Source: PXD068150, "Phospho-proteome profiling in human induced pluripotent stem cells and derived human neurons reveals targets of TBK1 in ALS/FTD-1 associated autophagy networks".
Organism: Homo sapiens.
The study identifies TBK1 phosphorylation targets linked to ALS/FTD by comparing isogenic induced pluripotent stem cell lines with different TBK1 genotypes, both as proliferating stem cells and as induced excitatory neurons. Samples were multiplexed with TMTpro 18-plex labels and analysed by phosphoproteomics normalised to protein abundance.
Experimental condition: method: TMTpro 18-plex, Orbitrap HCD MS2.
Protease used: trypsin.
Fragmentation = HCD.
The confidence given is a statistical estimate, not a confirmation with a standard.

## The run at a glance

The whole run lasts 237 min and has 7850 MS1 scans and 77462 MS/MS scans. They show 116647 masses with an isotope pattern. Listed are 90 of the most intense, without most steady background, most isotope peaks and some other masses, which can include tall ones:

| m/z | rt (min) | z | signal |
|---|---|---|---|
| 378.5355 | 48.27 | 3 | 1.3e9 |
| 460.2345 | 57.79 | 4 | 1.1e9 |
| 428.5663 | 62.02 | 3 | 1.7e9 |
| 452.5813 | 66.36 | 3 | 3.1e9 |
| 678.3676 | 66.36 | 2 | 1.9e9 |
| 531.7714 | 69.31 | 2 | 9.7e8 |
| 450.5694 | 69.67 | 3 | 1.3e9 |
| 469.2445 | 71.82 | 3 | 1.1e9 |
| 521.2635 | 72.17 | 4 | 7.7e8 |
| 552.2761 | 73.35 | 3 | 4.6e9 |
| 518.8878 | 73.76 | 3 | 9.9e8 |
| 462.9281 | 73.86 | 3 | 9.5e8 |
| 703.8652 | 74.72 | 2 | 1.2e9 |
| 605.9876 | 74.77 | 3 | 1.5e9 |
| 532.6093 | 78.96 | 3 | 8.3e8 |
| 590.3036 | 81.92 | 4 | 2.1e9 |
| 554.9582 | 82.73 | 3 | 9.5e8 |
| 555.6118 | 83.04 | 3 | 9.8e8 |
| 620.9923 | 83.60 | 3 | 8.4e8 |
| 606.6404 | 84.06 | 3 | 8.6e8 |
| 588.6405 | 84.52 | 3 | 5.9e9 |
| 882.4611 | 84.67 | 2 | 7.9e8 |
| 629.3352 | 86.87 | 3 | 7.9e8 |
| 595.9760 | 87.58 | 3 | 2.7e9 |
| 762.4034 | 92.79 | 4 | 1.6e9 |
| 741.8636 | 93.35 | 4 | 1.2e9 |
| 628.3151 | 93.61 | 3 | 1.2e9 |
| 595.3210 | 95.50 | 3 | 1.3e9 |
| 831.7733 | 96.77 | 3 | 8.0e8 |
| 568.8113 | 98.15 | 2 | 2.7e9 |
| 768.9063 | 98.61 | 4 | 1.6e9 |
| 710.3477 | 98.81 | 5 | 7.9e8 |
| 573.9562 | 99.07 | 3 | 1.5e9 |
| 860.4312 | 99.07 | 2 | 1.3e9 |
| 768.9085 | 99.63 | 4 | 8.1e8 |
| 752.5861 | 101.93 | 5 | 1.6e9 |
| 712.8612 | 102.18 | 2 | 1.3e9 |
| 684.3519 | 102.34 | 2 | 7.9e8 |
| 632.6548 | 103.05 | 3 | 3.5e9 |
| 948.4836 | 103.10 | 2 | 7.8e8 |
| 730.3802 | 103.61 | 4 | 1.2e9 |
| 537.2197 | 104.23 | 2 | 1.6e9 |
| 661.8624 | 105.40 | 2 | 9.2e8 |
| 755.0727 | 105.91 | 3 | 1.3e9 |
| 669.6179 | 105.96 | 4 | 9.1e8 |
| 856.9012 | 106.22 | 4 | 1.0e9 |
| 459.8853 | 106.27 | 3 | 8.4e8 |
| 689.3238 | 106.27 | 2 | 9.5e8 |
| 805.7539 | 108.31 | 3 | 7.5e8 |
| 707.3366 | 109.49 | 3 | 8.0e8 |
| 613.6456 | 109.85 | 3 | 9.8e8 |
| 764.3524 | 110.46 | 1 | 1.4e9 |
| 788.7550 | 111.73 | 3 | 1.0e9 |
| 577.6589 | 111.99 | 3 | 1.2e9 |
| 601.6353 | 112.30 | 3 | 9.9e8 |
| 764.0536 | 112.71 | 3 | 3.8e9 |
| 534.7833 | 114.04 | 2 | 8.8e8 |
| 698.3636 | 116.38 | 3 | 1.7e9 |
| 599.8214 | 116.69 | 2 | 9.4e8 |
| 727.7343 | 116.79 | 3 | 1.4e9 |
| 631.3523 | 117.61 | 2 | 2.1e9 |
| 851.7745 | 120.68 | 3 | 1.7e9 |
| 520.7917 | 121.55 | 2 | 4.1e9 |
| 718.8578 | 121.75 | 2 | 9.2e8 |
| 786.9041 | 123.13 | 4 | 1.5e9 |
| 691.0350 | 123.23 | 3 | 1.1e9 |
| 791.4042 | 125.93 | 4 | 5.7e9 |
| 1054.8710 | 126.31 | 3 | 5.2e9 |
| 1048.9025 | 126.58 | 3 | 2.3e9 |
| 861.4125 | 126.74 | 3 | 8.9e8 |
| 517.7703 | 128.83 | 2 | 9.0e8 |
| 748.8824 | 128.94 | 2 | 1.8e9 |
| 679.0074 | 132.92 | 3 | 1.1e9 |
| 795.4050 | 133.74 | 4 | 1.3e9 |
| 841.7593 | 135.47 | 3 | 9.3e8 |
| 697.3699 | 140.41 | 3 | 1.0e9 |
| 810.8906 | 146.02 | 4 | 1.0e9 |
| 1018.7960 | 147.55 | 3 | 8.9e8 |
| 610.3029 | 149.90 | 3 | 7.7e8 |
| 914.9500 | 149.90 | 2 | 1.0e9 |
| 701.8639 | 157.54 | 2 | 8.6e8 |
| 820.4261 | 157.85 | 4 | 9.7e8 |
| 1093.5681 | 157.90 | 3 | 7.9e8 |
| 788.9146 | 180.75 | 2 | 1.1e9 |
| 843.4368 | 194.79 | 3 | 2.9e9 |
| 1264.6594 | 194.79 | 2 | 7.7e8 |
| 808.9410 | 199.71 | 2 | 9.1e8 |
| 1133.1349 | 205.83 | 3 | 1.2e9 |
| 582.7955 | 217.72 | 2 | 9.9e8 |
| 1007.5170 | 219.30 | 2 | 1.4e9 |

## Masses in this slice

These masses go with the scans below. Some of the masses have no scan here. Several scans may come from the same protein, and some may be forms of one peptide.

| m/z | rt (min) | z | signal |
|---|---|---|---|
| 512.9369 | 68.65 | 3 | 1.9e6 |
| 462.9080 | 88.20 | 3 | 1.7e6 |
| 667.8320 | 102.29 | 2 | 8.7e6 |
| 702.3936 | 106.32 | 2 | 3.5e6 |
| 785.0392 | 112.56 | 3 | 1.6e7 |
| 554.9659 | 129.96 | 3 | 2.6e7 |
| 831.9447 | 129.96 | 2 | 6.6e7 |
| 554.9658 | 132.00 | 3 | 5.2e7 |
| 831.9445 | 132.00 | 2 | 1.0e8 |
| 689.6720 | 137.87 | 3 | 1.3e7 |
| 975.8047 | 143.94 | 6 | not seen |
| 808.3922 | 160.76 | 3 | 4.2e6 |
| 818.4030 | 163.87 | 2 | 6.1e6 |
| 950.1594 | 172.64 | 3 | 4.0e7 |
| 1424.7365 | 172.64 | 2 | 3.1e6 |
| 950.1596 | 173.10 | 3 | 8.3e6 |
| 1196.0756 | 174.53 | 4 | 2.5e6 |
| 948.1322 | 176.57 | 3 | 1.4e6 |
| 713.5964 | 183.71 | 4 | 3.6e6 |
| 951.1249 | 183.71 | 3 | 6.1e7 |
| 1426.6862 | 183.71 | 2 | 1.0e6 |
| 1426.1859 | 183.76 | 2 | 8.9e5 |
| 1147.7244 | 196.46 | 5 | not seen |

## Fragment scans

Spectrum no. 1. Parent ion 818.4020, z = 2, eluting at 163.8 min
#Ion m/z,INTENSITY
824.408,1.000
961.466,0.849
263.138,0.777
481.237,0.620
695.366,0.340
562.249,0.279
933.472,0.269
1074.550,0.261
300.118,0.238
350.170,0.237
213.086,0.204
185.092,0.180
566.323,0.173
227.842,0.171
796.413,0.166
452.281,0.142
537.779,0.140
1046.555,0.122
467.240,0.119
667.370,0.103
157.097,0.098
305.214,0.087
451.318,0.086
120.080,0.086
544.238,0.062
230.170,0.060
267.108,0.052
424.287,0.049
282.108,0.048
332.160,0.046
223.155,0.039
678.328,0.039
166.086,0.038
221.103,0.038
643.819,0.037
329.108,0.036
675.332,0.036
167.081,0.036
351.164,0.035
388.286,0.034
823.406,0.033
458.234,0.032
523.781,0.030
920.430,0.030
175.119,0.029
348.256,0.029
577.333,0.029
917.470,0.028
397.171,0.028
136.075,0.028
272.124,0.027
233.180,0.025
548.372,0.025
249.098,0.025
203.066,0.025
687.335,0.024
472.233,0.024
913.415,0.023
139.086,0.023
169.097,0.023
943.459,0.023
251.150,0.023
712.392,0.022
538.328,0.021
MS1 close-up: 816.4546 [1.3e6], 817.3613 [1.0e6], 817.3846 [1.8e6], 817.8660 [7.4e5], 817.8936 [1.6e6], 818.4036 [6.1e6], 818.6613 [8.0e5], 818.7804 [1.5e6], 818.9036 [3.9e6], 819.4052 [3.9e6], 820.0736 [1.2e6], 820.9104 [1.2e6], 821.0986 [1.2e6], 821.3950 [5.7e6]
Labelled peaks: y1 +F 166.09; y2 +P 263.14; y3 +S 350.17; y5 +PD 562.25; y6 +I 675.33; b1 +(+304.21)-F 452.28; b2 +N 566.32; b3 +E 695.37; b4 +E 824.41; b5 +H 961.47; b5^2 481.24; b6 +I 1074.55; b6^2 537.78; b8^2 +PD 643.82; b9^2 +S 687.34; y3-H2O 332.16; y5-H2O 544.24; b5-H2O 943.46; b5-H2O^2 472.23; b9-H2O^2 678.33; a1 424.29; a2 538.33; a3 667.37; a4 796.41; a5 933.47; a6 1046.56; internal SP-CO 157.10; internal SP-H2O 167.08; internal SP 185.09; internal DS 203.07; internal PD 213.09; internal HI-CO 223.16; internal EH-H2O 249.10; internal HI 251.15; internal EH 267.11; internal PDS-H2O 282.11; internal PDS 300.12; internal PDSP 397.17; imm F 120.08; cleaved tag 305.21
Ranking:
1. (+304.21)-FNEEHIPDSPF [high]
Source protein: Filamin-A (FLNA, P21333)

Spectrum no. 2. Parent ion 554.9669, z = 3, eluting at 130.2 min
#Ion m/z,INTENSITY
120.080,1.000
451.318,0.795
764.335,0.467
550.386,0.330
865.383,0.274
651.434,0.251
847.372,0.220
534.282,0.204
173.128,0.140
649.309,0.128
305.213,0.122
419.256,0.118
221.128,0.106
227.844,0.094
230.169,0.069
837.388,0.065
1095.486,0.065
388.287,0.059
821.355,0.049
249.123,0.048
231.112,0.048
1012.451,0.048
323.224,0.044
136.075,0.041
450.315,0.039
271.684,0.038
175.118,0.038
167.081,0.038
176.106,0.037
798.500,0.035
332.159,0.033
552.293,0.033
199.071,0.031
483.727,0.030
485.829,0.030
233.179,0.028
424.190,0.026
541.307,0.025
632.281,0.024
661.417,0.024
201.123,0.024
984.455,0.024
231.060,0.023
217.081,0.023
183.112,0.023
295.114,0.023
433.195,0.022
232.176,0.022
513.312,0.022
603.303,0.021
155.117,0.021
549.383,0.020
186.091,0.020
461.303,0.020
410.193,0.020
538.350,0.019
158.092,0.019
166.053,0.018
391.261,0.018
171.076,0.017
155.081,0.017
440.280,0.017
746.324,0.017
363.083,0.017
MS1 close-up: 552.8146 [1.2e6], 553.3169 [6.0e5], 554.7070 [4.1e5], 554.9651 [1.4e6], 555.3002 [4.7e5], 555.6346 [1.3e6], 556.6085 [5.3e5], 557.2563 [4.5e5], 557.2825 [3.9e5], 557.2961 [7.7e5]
Labelled peaks: y1 +K(+304.21) 451.32; y2 +V 550.39; y3 +T 651.43; y4 +F 798.50; b1 +(+304.21)-N 419.26; b2 +D 534.28; b3 +N(+0.98) 649.31; b4 +D 764.34; b5 +T 865.38; b6 +F 1012.45; b3-NH3 632.28; b4-H2O 746.32; b5-H2O 847.37; b7-H2O 1095.49; a1 391.26; a5 837.39; a6 984.46; internal TV-CO 173.13; internal TV-H2O 183.11; internal DT-H2O 199.07; internal TV 201.12; internal DT 217.08; internal TF-CO 221.13; internal DN(+0.98) 231.06; internal TF-H2O 231.11; internal TF 249.12; imm F 120.08; cleaved tag 305.21
Ranking:
1. (+304.21)-NDN(+0.98)DTFTVK(+304.21) [high]
Source protein: Filamin-A (FLNA, P21333) (or a close relative)

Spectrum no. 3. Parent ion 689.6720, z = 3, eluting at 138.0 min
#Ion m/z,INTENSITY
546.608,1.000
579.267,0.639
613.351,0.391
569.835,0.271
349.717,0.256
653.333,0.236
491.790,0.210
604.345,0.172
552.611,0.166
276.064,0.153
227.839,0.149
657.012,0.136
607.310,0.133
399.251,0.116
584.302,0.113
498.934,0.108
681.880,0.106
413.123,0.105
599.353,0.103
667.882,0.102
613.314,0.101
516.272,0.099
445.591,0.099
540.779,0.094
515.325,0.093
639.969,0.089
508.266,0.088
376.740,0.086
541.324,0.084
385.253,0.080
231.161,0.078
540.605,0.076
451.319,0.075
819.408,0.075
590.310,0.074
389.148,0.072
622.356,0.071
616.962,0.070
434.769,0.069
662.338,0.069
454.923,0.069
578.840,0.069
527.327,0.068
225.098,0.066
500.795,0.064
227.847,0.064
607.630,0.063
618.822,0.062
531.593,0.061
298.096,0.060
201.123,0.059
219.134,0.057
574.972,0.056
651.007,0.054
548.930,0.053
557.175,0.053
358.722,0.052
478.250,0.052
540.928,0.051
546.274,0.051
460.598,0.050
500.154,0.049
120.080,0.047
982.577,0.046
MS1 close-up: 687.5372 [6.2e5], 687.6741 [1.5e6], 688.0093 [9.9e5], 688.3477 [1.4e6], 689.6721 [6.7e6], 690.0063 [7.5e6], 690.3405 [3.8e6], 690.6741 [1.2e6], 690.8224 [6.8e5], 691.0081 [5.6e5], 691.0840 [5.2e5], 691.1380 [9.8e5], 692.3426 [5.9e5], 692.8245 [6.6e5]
Labelled peaks: y2 +SL 219.13; b1^2 +(+304.21)-R 231.16; b7^2 540.78; b8^2 +V 590.31; b9^2 +G 618.82; b10^2 +S 662.34; y2-H2O 201.12; b2-NH3 515.33; b4-H3PO4^2 349.72; b5-H3PO4^2 399.25; b6-H3PO4^2 434.77; b7-H3PO4 982.58; b7-H3PO4^2 491.79; b8-H3PO4^2 541.32; b9-H3PO4^2 569.84; b10-H3PO4^2 613.35; b10-H2O^2 653.33; b11-H3PO4^2 681.88; b13-H3PO4^2 819.41; precursor-H3PO4^3 657.01; internal C(+57.02)DL 389.15; internal HC(+57.02)D 413.12; internal SHC(+57.02)D 500.15
Ranking:
1. (+304.21)-RAPS(+79.97)VANVGSHC(+57.02)DLSL [high]
Source protein: Filamin-A (FLNA, P21333)

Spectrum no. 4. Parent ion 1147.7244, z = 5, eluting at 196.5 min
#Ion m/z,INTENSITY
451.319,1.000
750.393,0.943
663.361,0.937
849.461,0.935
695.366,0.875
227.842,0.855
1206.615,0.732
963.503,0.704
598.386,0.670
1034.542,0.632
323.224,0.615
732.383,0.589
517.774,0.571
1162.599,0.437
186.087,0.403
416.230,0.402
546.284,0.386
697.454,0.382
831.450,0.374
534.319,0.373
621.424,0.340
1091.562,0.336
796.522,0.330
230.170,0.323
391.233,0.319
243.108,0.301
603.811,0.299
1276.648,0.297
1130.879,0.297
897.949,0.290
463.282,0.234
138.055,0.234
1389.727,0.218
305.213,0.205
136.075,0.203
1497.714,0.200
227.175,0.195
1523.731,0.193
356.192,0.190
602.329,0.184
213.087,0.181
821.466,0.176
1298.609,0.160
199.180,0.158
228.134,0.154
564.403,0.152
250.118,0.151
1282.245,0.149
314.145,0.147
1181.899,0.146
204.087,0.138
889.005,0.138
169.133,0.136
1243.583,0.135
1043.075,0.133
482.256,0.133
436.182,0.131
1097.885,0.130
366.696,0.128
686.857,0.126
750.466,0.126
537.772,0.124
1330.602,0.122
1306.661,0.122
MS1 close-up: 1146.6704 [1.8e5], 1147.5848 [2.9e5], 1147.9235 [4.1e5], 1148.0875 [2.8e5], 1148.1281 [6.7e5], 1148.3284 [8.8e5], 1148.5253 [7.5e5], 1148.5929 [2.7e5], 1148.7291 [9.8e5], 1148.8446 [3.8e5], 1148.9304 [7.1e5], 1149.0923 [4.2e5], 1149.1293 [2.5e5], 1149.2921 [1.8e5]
Labelled peaks: no ion series assigned
Ranking: unknown

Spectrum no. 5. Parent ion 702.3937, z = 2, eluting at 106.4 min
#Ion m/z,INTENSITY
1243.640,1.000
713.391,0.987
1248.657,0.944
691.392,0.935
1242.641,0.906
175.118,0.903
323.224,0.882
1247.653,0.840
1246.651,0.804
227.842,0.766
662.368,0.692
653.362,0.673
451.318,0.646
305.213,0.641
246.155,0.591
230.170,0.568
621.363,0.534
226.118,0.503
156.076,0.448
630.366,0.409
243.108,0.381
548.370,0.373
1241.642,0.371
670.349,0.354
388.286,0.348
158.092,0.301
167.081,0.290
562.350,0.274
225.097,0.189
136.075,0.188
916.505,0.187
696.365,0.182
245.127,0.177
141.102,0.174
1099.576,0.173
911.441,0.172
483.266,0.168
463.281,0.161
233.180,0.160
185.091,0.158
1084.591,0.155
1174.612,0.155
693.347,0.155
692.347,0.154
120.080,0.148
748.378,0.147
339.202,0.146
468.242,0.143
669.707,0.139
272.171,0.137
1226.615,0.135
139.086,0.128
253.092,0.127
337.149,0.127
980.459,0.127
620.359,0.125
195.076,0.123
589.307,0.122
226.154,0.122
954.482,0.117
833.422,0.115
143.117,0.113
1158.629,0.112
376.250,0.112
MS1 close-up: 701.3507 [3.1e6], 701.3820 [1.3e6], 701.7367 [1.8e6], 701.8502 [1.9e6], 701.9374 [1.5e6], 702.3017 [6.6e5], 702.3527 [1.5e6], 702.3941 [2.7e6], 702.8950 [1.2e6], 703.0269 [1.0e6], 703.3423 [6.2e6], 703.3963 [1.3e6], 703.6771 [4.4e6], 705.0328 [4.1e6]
Labelled peaks: y1 +R 175.12; y2 +A 246.16; y6 713.39; b2 +(+304.21)-GT 463.28; b3 +V 562.35; b4 +E 691.39; b6 +PQ 916.51; b8 +LE 1158.63; y1-NH3 158.09; y6-NH3 696.37; internal PQL 339.20; internal EPQL 468.24; cleaved tag 305.21
Ranking:
1. (+304.21)-GTVEPQLEAR [high]
Source protein: Filamin-A (FLNA, P21333)

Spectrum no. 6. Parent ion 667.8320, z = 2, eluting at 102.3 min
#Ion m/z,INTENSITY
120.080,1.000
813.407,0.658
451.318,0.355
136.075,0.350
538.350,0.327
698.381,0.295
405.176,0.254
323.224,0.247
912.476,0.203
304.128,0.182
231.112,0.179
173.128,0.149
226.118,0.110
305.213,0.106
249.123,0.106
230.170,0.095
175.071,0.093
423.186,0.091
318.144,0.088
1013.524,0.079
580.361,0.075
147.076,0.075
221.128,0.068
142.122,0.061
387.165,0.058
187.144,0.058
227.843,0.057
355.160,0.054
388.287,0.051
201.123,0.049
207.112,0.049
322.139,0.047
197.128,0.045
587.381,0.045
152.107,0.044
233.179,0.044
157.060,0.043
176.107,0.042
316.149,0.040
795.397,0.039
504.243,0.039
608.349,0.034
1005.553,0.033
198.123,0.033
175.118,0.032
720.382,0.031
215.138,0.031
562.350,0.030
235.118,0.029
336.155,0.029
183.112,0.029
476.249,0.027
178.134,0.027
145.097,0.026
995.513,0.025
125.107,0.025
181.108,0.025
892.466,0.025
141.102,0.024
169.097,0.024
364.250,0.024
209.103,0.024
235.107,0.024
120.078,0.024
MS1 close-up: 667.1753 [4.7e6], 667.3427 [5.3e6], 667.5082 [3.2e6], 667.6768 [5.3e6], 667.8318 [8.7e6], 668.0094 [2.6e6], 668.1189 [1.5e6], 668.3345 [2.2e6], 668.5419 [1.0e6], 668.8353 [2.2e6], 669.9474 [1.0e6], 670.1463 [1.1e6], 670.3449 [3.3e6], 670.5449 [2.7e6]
Labelled peaks: y1 +K(+304.21) 451.32; y2 +S 538.35; y3 +C(+57.02) 698.38; y4 +D 813.41; y5 +V 912.48; y6 +T 1013.52; b2 +SS 175.07; b3 +F 322.14; b4 +T 423.19; y4-H2O 795.40; y6-H2O 995.51; b2-H2O 157.06; b3-H2O 304.13; b4-H2O 405.18; b5-H2O 504.24; a2 147.08; internal TV-CO 173.13; internal TV-H2O 183.11; internal TV 201.12; internal SF-CO 207.11; internal FT-CO 221.13; internal FT-H2O 231.11; internal SF 235.11; internal FT 249.12; internal TVD 316.15; internal SFT-H2O 318.14; internal SFT 336.16; imm F 120.08; cleaved tag 305.21
Ranking:
1. SSFTVDC(+57.02)SK(+304.21) [high]
Source protein: Filamin-A (FLNA, P21333)

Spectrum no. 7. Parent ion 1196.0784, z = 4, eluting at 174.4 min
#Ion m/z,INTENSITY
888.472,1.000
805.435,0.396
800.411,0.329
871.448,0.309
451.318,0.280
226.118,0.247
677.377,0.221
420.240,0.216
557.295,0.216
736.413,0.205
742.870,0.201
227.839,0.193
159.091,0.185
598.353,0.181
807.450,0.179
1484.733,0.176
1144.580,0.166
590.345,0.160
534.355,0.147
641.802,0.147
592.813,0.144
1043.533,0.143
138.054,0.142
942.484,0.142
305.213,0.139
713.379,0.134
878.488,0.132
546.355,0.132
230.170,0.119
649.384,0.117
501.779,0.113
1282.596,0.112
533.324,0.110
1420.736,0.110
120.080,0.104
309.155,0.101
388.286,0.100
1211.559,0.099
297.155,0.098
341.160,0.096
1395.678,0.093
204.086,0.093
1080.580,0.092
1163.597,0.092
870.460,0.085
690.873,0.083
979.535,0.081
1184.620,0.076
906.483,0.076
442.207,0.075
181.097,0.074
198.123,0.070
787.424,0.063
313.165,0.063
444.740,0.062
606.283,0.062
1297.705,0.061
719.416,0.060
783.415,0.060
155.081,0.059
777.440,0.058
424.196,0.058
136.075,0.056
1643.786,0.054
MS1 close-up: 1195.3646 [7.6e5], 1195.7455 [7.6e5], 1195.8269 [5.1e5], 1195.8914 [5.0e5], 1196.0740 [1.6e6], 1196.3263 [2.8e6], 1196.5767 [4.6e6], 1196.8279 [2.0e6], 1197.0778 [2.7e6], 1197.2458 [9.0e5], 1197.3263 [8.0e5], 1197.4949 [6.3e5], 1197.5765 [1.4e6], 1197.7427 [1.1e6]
Labelled peaks: y1 +K(+304.21) 451.32; y2 +M(+15.99) 598.35; y3 +D 713.38; y4 +S 800.41; y5 +A 871.45; y6 +A 942.48; y7 +T 1043.53; y8 +T 1144.58; y11 +PGW 1484.73; y11^2 742.87; b1 +(+304.21)-D 420.24; b2 +L 533.32; b3 +G 590.35; b4 +S 677.38; b5 +Q 805.44; b8 +T(+79.97)PQ 1211.56; b9 +A 1282.60; b10 +L 1395.68; b12 +TF 1643.79; y2-CH4SO 534.36; y4-CH4SO 736.41; y5-CH4SO 807.45; y6-CH4SO 878.49; y7-CH4SO 979.54; y8-CH4SO 1080.58; y11-CH4SO 1420.74; b5-H2O 787.42; b6-H3PO4 888.47; b9-H3PO4 1184.62; b10-H3PO4 1297.71; a4 649.38; a5 777.44; internal PG 155.08; internal PQ-CO 198.12; internal PQ 226.12; internal PQA 297.16; internal PGW 341.16; internal TPGW 442.21; imm F 120.08; imm W 159.09; cleaved tag 305.21
Ranking:
1. (+304.21)-DLGSQT(+79.97)PQALTFNDGM(+15.99)SEVK(+304.21)DEQTPGWTTAASDM(+15.99)K(+304.21) [high]
Source protein: Zinc finger and BTB domain-containing protein 14 (ZBTB14, O43829)

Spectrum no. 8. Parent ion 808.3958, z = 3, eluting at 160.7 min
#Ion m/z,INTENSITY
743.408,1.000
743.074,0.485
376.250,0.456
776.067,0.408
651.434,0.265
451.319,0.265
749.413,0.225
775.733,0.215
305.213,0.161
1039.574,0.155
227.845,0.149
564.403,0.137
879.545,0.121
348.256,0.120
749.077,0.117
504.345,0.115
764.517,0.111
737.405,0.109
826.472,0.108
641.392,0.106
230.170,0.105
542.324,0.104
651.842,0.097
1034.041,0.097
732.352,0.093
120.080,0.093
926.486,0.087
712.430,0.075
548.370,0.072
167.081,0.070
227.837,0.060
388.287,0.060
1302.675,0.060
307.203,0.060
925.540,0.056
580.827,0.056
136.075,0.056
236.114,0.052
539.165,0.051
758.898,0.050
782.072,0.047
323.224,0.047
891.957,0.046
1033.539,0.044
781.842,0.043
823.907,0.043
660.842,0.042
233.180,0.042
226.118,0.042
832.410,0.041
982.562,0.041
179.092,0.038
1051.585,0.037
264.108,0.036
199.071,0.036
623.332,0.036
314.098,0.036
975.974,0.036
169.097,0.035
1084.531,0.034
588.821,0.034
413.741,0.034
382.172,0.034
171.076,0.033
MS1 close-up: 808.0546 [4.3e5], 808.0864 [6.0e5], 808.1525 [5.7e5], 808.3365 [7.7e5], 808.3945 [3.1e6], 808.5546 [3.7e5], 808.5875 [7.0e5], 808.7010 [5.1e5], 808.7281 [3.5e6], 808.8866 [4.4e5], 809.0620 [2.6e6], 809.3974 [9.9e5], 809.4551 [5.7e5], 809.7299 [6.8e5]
Labelled peaks: y1 +K(+304.21) 451.32; y2 +L 564.40; y3 +S 651.43; y4 +L 764.52; y5 +D 879.55; y6 +C(+57.02) 1039.57; y7^2 +H 588.82; b1 +(+304.21)-A 376.25; y8-H3PO4^2 623.33; y9-H3PO4 1302.68; y9-H3PO4^2 651.84; b3-H3PO4 542.32; b4-H3PO4 641.39; b5-H3PO4 712.43; b6-H3PO4 826.47; b7-H3PO4 925.54; b8-H3PO4 982.56; a1 348.26; precursor-H3PO4^3 775.73; cleaved tag 305.21; precursor-H3PO4^3 M+1 776.07
Ranking:
1. (+304.21)-APS(+79.97)VANVGS(+79.97)HC(+57.02)DLSLK(+304.21) [high]
Source protein: Filamin-A (FLNA, P21333)

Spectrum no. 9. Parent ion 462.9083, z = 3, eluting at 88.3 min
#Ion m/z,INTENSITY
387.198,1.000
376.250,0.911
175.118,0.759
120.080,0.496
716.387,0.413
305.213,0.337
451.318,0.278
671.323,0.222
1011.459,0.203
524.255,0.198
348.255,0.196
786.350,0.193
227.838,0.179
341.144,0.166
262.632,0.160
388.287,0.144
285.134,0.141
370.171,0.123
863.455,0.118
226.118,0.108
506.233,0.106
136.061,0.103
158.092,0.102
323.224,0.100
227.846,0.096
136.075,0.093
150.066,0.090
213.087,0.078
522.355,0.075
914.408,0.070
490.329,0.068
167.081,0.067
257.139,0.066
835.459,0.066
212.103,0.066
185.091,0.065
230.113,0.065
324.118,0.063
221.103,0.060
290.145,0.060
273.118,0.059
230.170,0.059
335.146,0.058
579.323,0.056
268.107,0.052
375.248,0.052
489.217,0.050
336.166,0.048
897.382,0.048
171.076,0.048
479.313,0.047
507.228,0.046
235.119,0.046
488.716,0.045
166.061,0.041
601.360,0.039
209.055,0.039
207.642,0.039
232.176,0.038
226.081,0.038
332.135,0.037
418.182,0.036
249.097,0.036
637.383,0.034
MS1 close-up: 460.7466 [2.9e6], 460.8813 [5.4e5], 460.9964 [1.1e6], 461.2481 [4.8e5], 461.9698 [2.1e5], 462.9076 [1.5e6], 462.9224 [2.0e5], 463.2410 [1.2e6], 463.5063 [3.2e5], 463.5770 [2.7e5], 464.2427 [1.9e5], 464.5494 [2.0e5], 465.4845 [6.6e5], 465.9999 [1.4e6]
Labelled peaks: y1 +R 175.12; y2 +D 290.15; y3 +P 387.20; y4 +H 524.26; y4^2 262.63; y5 +F 671.32; y5^2 336.17; y6 +D 786.35; y7 +Q 914.41; y8 +P 1011.46; y8^2 506.23; b1 +(+304.21)-A 376.25; b3 +PQ 601.36; b4 +D 716.39; b5 +F 863.46; y1-NH3 158.09; y2-NH3 273.12; y3-NH3 370.17; y4-NH3 507.23; y7-NH3 897.38; a1 348.26; a5 835.46; internal PD-CO 185.09; internal PD 213.09; internal PQ 226.12; internal HP 235.12; internal FH-CO 257.14; internal FH 285.13; internal PQD 341.14; imm F 120.08; cleaved tag 305.21
Ranking:
1. (+304.21)-APQDFHPDR [high]
Source protein: Filamin-A (FLNA, P21333)

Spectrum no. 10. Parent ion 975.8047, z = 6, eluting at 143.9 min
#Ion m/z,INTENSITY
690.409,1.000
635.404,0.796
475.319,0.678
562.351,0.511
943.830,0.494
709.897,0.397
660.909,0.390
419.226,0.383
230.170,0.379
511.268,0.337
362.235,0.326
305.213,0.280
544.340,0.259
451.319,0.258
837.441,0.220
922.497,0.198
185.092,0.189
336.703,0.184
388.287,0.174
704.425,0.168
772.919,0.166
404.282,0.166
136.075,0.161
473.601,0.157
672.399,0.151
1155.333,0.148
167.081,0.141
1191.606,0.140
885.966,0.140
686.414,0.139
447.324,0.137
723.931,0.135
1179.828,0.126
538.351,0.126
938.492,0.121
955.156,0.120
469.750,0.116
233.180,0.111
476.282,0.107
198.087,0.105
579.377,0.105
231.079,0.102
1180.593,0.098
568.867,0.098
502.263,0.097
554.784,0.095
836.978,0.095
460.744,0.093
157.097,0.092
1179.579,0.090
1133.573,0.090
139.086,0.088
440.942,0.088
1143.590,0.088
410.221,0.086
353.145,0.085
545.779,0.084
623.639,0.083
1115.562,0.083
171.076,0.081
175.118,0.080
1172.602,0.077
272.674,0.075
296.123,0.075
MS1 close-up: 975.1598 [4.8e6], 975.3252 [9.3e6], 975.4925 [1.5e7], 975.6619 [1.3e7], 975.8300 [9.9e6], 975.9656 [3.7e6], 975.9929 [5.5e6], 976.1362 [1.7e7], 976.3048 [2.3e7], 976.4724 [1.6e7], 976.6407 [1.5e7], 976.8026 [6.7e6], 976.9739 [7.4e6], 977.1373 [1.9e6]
Labelled peaks: no ion series assigned
Ranking: no confident match

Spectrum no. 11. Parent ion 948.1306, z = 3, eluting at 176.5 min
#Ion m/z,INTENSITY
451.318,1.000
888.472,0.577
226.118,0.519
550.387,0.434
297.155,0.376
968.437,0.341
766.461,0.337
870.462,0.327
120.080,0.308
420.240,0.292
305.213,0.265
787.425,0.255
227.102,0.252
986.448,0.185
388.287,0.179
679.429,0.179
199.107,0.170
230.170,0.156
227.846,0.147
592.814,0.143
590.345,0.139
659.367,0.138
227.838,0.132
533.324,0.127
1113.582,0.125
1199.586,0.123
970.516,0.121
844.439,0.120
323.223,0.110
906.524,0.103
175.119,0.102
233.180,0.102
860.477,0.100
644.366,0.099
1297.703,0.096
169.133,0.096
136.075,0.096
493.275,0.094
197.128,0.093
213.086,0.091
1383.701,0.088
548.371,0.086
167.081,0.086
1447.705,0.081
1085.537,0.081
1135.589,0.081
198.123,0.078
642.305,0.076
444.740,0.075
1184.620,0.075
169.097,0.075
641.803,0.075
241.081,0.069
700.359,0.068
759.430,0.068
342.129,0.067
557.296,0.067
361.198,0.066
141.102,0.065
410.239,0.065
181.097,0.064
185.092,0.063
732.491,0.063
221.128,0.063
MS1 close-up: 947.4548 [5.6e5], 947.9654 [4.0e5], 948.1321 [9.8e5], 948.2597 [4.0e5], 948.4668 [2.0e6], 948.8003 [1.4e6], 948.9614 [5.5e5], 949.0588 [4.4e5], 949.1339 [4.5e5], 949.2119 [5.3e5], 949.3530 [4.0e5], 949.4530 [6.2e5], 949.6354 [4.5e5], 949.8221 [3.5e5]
Against scan 7, the neutral mass is about 1938.91 Da lighter. The peaks in common include scan 7's b1, b2, b3 and y1.
Labelled peaks: y1 +K(+304.21) 451.32; y2 +V 550.39; y3 +E 679.43; y4 +S 766.46; y6 +GM(+15.99) 970.52; y7 +D 1085.54; y8 +N 1199.59; y10 +TF 1447.71; b1 +(+304.21)-D 420.24; b2 +L 533.32; b3 +G 590.35; b6 +S(+79.97)QT 986.45; y6-CH4SO 906.52; y8-CH4SO 1135.59; y10-CH4SO 1383.70; b4-H3PO4 659.37; b5-H3PO4 787.43; b6-H3PO4 888.47; b6-H2O 968.44; b8-H3PO4 1113.58; b9-H3PO4 1184.62; b10-H3PO4 1297.70; internal TP-H2O 181.10; internal PQ-CO 198.12; internal TP 199.11; internal PQ 226.12; internal PQA 297.16; internal PQAL 410.24; imm F 120.08; cleaved tag 305.21
Ranking:
1. (+304.21)-DLGS(+79.97)QTPQALTFNDGM(+15.99)SEVK(+304.21) [high]
Source protein: Zinc finger and BTB domain-containing protein 14 (ZBTB14, O43829)

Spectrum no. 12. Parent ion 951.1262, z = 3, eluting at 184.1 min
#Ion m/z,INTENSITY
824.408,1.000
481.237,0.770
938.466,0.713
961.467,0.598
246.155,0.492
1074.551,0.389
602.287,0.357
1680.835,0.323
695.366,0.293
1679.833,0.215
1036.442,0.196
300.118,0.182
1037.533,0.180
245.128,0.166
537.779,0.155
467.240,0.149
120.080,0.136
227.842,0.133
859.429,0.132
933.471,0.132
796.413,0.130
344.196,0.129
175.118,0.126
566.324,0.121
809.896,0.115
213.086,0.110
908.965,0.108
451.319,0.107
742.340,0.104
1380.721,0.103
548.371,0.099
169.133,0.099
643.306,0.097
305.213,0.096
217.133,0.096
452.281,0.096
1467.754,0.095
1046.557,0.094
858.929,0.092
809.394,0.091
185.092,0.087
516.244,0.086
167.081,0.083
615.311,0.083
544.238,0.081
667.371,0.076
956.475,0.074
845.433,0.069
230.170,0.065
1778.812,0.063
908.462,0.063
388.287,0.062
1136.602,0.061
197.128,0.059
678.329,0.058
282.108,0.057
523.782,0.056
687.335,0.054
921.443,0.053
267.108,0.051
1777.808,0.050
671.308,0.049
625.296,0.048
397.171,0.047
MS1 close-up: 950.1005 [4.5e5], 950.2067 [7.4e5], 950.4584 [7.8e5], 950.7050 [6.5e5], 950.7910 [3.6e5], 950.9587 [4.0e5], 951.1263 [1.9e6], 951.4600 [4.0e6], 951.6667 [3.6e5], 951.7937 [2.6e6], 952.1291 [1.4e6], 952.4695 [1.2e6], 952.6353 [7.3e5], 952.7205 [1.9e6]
Against scan 1, the neutral mass is about 1215.57 Da heavier. The peaks in common include that scan's b2, b3, b4, b5, b5^2, b6, b6^2 and b9^2. Shifted by that mass: scan 1's y5 to 1777.81 (y17 here).
Labelled peaks: y1 +R 175.12; y2 +A 246.16; y6 602.29; y10 1036.44; y17 1777.81; b1 +(+304.21)-F 452.28; b2 +N 566.32; b3 +E 695.37; b4 +E 824.41; b5 +H 961.47; b5^2 481.24; b6 +I 1074.55; b6^2 537.78; b9^2 +PDS 687.34; b11^2 +PF 809.39; b12^2 +V 858.93; b13^2 +V 908.46; y7-H3PO4 671.31; y8-H3PO4 742.34; y10-H3PO4 938.47; y11-H3PO4 1037.53; y12-H3PO4 1136.60; y14-H3PO4 1380.72; y15-H3PO4 1467.75; y17-H3PO4 1679.83; a3 667.37; a4 796.41; a5 933.47; a6 1046.56; internal SP-H2O 167.08; internal VP-CO 169.13; internal SP 185.09; internal VP 197.13; internal PD 213.09; internal PF-CO 217.13; internal PF 245.13; internal EH 267.11; internal PDS-H2O 282.11; internal PDS 300.12; internal PFV 344.20; internal PDSP 397.17; internal PDSPF 544.24; internal PDSPFV 643.31; imm F 120.08; cleaved tag 305.21; b11^2 M+1 809.90; b12^2 M+1 859.43; b13^2 M+1 908.97; y17-H3PO4 M+1 1680.84; y17 M+1 1778.81
Ranking:
1. (+304.21)-FNEEHIPDSPFVVPVAS(+79.97)PSGDAR [high]
Source protein: Filamin-A (FLNA, P21333)

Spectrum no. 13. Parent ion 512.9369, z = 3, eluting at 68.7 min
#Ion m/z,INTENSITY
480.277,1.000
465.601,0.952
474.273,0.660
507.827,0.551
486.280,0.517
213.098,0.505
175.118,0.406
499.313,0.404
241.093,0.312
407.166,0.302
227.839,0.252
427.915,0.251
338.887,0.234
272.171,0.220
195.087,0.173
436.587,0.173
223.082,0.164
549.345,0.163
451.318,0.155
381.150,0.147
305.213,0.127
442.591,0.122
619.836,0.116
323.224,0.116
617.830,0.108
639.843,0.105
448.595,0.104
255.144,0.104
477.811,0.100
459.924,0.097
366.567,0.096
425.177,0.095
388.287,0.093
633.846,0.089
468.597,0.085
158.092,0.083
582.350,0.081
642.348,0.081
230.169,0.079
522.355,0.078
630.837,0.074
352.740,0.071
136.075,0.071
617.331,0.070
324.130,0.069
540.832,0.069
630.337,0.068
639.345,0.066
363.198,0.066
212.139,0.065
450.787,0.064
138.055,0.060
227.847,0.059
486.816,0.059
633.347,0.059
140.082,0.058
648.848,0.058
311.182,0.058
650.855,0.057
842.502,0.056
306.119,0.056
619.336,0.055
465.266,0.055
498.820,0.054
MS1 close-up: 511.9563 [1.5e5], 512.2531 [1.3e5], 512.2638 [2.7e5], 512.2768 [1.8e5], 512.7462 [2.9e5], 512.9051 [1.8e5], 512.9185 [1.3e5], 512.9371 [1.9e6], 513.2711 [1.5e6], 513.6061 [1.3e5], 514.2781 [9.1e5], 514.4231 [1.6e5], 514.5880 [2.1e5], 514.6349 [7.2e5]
Labelled peaks: no ion series assigned
Ranking: unidentified

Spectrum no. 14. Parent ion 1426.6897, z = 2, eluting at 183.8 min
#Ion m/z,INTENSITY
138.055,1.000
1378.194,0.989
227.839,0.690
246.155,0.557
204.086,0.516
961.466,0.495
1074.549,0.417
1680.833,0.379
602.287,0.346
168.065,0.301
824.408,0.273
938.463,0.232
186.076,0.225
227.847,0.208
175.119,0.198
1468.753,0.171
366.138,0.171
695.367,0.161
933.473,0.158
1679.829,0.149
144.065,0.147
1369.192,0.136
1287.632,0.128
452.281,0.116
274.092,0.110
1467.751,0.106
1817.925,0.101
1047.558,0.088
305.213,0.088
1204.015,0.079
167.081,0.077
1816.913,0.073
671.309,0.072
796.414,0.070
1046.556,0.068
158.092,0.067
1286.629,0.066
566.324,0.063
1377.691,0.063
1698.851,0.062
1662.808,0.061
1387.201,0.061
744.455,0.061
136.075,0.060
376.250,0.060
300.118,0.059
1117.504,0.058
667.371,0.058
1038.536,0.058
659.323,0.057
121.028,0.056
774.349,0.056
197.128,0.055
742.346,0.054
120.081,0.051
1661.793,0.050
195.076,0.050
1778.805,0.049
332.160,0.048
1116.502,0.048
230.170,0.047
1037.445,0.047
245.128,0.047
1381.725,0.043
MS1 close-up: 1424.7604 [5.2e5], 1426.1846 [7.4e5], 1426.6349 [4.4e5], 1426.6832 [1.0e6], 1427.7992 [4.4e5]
Labelled peaks: y1 +R 175.12; y2 +A 246.16; y6 602.29; b1 +(+304.21)-F 452.28; b2 +N 566.32; b3 +E 695.37; b4 +E 824.41; b5 +H 961.47; b6 +I 1074.55; b8 +PD 1286.63; y1-NH3 158.09; y7-H3PO4 671.31; y8-H3PO4 742.35; y10-H3PO4 938.46; y11-H2O 1117.50; y15-H3PO4 1467.75; y17-H3PO4 1679.83; b12-H2O 1698.85; a3 667.37; a4 796.41; a5 933.47; a6 1046.56; internal PDS 300.12; internal SPF 332.16; imm F 120.08; cleaved tag 305.21; a6 M+1 1047.56; b8 M+1 1287.63; y15-H3PO4 M+1 1468.75; y17-H3PO4 M+1 1680.83
Ranking:
1. (+304.21)-FNEEHIPDSPFVVPVAS(+79.97)PSGDAR selected as M+1 [high]
Source protein: Filamin-A (FLNA, P21333)

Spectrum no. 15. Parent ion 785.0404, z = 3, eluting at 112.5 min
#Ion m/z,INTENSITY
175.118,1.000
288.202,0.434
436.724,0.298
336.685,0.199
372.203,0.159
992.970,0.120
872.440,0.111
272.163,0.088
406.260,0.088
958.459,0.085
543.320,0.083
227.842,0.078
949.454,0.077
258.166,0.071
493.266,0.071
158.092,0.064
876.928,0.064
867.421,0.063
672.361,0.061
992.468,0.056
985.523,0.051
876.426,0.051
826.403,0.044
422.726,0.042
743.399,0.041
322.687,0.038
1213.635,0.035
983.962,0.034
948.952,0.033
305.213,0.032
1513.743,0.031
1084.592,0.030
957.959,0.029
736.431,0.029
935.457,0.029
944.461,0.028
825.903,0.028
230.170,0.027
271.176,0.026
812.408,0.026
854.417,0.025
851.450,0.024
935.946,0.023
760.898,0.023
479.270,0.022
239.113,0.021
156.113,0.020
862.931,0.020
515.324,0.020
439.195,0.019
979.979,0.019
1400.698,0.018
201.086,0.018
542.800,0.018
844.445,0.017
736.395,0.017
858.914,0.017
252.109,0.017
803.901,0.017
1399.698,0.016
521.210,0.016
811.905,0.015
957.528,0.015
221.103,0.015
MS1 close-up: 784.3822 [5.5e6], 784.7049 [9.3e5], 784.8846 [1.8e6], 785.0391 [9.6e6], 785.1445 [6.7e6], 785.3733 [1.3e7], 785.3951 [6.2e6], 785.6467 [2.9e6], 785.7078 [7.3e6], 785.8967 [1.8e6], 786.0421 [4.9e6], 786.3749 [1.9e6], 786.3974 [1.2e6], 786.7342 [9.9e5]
Labelled peaks: y1 +R 175.12; y2 +I 288.20; y3 +C(+47.98) 439.20; b1 +(+304.21)-T 406.26; b2 +H 543.32; b2^2 272.16; b3 +E 672.36; b3^2 336.69; b4 +A 743.40; b4^2 372.20; b5 +E 872.44; b5^2 436.72; b6 +I 985.52; b6^2 493.27; b7 +V 1084.59; b7^2 542.80; b8 +E 1213.64; b10 +GE 1399.70; b11 +N 1513.74; b12^2 +H 825.90; b13^2 +T 876.43; b14^2 +Y 957.96; y1-NH3 158.09; y2-NH3 271.18; b13-H2O^2 867.42; b14-H2O^2 948.95; b14-NH3^2 949.45; a2 515.32; a5 844.45; a6 957.53; internal EA 201.09; internal HT-H2O 221.10; internal HT 239.11; internal NH 252.11; cleaved tag 305.21; b12^2 M+1 826.40; b13^2 M+1 876.93; b10 M+1 1400.70
Ranking:
1. (+304.21)-THEAEIVEGENHTYC(+47.98)IR [fairly high]
Source protein: Filamin-A (FLNA, P21333)

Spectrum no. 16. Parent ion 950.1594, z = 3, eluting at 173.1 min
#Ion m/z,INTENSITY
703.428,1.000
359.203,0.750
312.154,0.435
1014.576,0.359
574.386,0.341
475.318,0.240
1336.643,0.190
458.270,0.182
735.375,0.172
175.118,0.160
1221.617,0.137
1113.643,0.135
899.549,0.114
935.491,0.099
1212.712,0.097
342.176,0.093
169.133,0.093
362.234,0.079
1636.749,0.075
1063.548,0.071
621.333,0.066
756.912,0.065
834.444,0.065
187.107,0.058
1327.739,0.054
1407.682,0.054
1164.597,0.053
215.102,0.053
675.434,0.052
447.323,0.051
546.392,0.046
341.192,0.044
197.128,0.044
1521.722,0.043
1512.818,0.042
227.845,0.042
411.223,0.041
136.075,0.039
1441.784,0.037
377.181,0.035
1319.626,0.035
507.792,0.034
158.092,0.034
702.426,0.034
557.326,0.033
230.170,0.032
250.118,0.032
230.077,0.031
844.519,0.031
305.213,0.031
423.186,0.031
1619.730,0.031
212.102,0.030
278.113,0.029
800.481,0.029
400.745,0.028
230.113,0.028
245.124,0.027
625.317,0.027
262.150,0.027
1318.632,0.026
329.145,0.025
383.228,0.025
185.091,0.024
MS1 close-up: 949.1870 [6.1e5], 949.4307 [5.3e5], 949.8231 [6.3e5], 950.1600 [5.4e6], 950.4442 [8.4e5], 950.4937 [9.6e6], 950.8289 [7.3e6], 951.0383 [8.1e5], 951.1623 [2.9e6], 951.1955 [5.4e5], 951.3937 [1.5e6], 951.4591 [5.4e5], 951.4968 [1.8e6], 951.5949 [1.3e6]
Labelled peaks: y1 +R 175.12; y2 +S 262.15; y3 +P 359.20; y4 +V 458.27; y5 +Y 621.33; y6 +N 735.38; y7 +V 834.44; y8 +T 935.49; y9 +Q 1063.55; y10 +T 1164.60; y11 +G 1221.62; y12 +D 1336.64; y13 +A 1407.68; y14 +N 1521.72; y15 +D 1636.75; b1 +(+304.21)-G 362.23; b2 +L 475.32; b3 +V 574.39; b4 +E 703.43; b5 +P 800.48; b6 +V 899.55; b7 +D 1014.58; b8 +V 1113.64; b9 +V 1212.71; b10 +D 1327.74; b11 +N 1441.78; b12 +A 1512.82; y1-NH3 158.09; y2-NH3 245.12; y3-H2O 341.19; y3-NH3 342.18; y12-H2O 1318.63; y12-NH3 1319.63; y15-NH3 1619.73; a2 447.32; a3 546.39; a4 675.43; internal PV-CO 169.13; internal PS 185.09; internal VD-CO 187.11; internal PV 197.13; internal TQ-H2O 212.10; internal VD 215.10; internal DN 230.08; internal TQ 230.11; internal NY-CO 250.12; internal NY 278.11; internal PVD 312.15; internal VDN 329.15; internal VNY 377.18; internal PVDV 411.22; internal PVDVVD 625.32; imm Y 136.08; cleaved tag 305.21
Ranking:
1. (+304.21)-GLVEPVDVVDNADGTQTVNYVPSR [high]
Source protein: Filamin-A (FLNA, P21333)

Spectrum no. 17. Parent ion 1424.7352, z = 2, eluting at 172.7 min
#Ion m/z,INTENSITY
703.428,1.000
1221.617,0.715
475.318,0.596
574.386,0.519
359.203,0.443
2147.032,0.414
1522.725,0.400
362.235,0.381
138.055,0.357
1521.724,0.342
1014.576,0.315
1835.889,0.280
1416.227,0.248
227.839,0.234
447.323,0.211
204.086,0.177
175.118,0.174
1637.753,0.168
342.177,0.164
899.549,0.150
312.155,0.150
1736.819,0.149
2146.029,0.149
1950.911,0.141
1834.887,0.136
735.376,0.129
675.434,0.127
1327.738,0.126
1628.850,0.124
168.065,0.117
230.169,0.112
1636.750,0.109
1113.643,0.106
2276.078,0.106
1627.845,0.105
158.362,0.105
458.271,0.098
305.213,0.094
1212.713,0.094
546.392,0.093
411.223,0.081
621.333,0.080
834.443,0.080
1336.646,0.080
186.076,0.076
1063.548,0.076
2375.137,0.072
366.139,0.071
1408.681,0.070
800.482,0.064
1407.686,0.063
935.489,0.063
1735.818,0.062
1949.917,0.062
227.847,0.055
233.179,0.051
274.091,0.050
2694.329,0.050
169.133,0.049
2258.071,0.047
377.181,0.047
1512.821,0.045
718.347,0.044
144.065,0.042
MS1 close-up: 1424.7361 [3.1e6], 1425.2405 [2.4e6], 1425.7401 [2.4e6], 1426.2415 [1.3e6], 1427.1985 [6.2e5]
The same neutral mass as scan 16, at another charge and at about the same time. The peaks in common include that scan's y7, y8, y9, y11, y12, y13, y14 and y15.
Labelled peaks: y1 +R 175.12; y3 +PS 359.20; y4 +V 458.27; y5 +Y 621.33; y6 +N 735.38; y7 +V 834.44; y8 +T 935.49; y9 +Q 1063.55; y11 +GT 1221.62; y12 +D 1336.65; y13 +A 1407.69; y14 +N 1521.72; y15 +D 1636.75; y16 +V 1735.82; y17 +V 1834.89; y18 +D 1949.92; y20 +PV 2146.03; b1 +(+304.21)-G 362.24; b2 +L 475.32; b3 +V 574.39; b4 +E 703.43; b5 +P 800.48; b6 +V 899.55; b7 +D 1014.58; b8 +V 1113.64; b9 +V 1212.71; b10 +D 1327.74; b12 +NA 1512.82; b13 +D 1627.85; y3-NH3 342.18; y6-NH3 718.35; a2 447.32; a3 546.39; a4 675.43; precursor-NH3^2 1416.23; internal PVD 312.16; internal VNY 377.18; internal PVDV 411.22; cleaved tag 305.21; y13 M+1 1408.68; y14 M+1 1522.73; b13 M+1 1628.85; y15 M+1 1637.75; y17 M+1 1835.89; y18 M+1 1950.91
Ranking:
1. (+304.21)-GLVEPVDVVDNADGTQTVNYVPSR [high]
Source protein: Filamin-A (FLNA, P21333)

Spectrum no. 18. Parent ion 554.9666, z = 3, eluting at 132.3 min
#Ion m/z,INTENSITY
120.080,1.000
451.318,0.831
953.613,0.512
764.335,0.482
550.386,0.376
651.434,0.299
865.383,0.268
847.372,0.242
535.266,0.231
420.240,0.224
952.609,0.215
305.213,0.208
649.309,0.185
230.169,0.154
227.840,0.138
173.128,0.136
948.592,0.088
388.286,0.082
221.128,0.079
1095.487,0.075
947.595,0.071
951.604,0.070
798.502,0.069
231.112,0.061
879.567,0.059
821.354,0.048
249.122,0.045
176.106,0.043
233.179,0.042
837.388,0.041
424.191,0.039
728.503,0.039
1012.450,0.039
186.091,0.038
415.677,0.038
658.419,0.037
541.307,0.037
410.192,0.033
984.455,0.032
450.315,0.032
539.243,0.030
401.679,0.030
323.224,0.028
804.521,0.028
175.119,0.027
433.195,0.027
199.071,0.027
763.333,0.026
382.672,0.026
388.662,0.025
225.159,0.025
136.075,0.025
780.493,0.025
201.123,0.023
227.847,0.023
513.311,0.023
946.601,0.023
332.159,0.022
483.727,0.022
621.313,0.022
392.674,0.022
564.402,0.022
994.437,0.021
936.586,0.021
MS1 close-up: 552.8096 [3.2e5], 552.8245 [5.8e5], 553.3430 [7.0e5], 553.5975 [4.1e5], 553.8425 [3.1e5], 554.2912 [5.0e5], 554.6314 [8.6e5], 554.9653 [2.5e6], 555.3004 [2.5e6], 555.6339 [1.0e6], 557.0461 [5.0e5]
The same precursor as scan 2, but 2 min later. A modification may sit on another residue here, which would move the fragments between the two sites. The peaks in common include scan 2's b3, b4, b5, b6, y1, y2, y3 and y4.
Labelled peaks: y1 +K(+304.21) 451.32; y2 +V 550.39; y3 +T 651.43; y4 +F 798.50; b1 +(+304.21)-N(+0.98) 420.24; b2 +D 535.27; b3 +N 649.31; b4 +D 764.34; b5 +T 865.38; b6 +F 1012.45; y4-H2O 780.49; b5-H2O 847.37; b6-H2O 994.44; b7-H2O 1095.49; a3 621.31; a5 837.39; a6 984.46; internal TV-CO 173.13; internal TV 201.12; internal TF-CO 221.13; internal TF-H2O 231.11; internal TF 249.12; imm F 120.08; cleaved tag 305.21
Ranking:
1. (+304.21)-N(+0.98)DNDTFTVK(+304.21) [high]
Source protein: Filamin-A (FLNA, P21333) (or a close relative)

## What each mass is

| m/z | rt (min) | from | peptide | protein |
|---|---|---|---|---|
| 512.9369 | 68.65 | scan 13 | not assigned | - |
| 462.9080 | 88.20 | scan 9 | (+304.21)-APQDFHPDR | FLNA |
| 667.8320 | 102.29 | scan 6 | SSFTVDC(+57.02)SK(+304.21) | FLNA |
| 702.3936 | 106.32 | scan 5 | (+304.21)-GTVEPQLEAR | FLNA |
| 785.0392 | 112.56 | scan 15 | (+304.21)-THEAEIVEGENHTYC(+47.98)IR | FLNA |
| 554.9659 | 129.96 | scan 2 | (+304.21)-NDN(+0.98)DTFTVK(+304.21) | FLNA (or a close relative) |
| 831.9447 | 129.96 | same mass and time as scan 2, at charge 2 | (+304.21)-NDN(+0.98)DTFTVK(+304.21) | FLNA (or a close relative) |
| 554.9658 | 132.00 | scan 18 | (+304.21)-N(+0.98)DNDTFTVK(+304.21) | FLNA (or a close relative) |
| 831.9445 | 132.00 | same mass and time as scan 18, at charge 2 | (+304.21)-N(+0.98)DNDTFTVK(+304.21) | FLNA (or a close relative) |
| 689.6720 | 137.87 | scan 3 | (+304.21)-RAPS(+79.97)VANVGSHC(+57.02)DLSL | FLNA |
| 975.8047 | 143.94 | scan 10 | not assigned | - |
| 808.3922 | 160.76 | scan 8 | (+304.21)-APS(+79.97)VANVGS(+79.97)HC(+57.02)DLSLK(+304.21) | FLNA |
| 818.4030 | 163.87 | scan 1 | (+304.21)-FNEEHIPDSPF | FLNA |
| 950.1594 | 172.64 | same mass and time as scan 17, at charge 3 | (+304.21)-GLVEPVDVVDNADGTQTVNYVPSR | FLNA |
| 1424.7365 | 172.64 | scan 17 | (+304.21)-GLVEPVDVVDNADGTQTVNYVPSR | FLNA |
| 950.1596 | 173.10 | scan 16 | (+304.21)-GLVEPVDVVDNADGTQTVNYVPSR | FLNA |
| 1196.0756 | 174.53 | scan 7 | (+304.21)-DLGSQT(+79.97)PQALTFNDGM(+15.99)SEVK(+304.21)DEQTPGWTTAASDM(+15.99)K(+304.21) | ZBTB14 |
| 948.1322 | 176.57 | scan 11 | (+304.21)-DLGS(+79.97)QTPQALTFNDGM(+15.99)SEVK(+304.21) | ZBTB14 |
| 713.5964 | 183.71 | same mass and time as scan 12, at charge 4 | (+304.21)-FNEEHIPDSPFVVPVAS(+79.97)PSGDAR | FLNA |
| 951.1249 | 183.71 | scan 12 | (+304.21)-FNEEHIPDSPFVVPVAS(+79.97)PSGDAR | FLNA |
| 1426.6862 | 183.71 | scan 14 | (+304.21)-FNEEHIPDSPFVVPVAS(+79.97)PSGDAR selected as M+1 | FLNA |
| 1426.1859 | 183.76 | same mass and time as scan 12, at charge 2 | (+304.21)-FNEEHIPDSPFVVPVAS(+79.97)PSGDAR | FLNA |
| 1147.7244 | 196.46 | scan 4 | not assigned | - |

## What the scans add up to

- Scans 1, 2, 3, 5, 6, 8, 9, 12, 14, 15, 16, 17 and 18: 10 peptides of Filamin-A (FLNA, P21333). These scans cover residues 428-437, 666-674, 829-837, 1492-1515, 2149-2165, 2185-2201, 2311-2333 and 2576-2584 of its 2647 residues. 1 of the peptides could also come from a close relative.
- Scans 7 and 11: 2 peptides of Zinc finger and BTB domain-containing protein 14 (ZBTB14, O43829). These scans cover residues 230-264 of its 449 residues.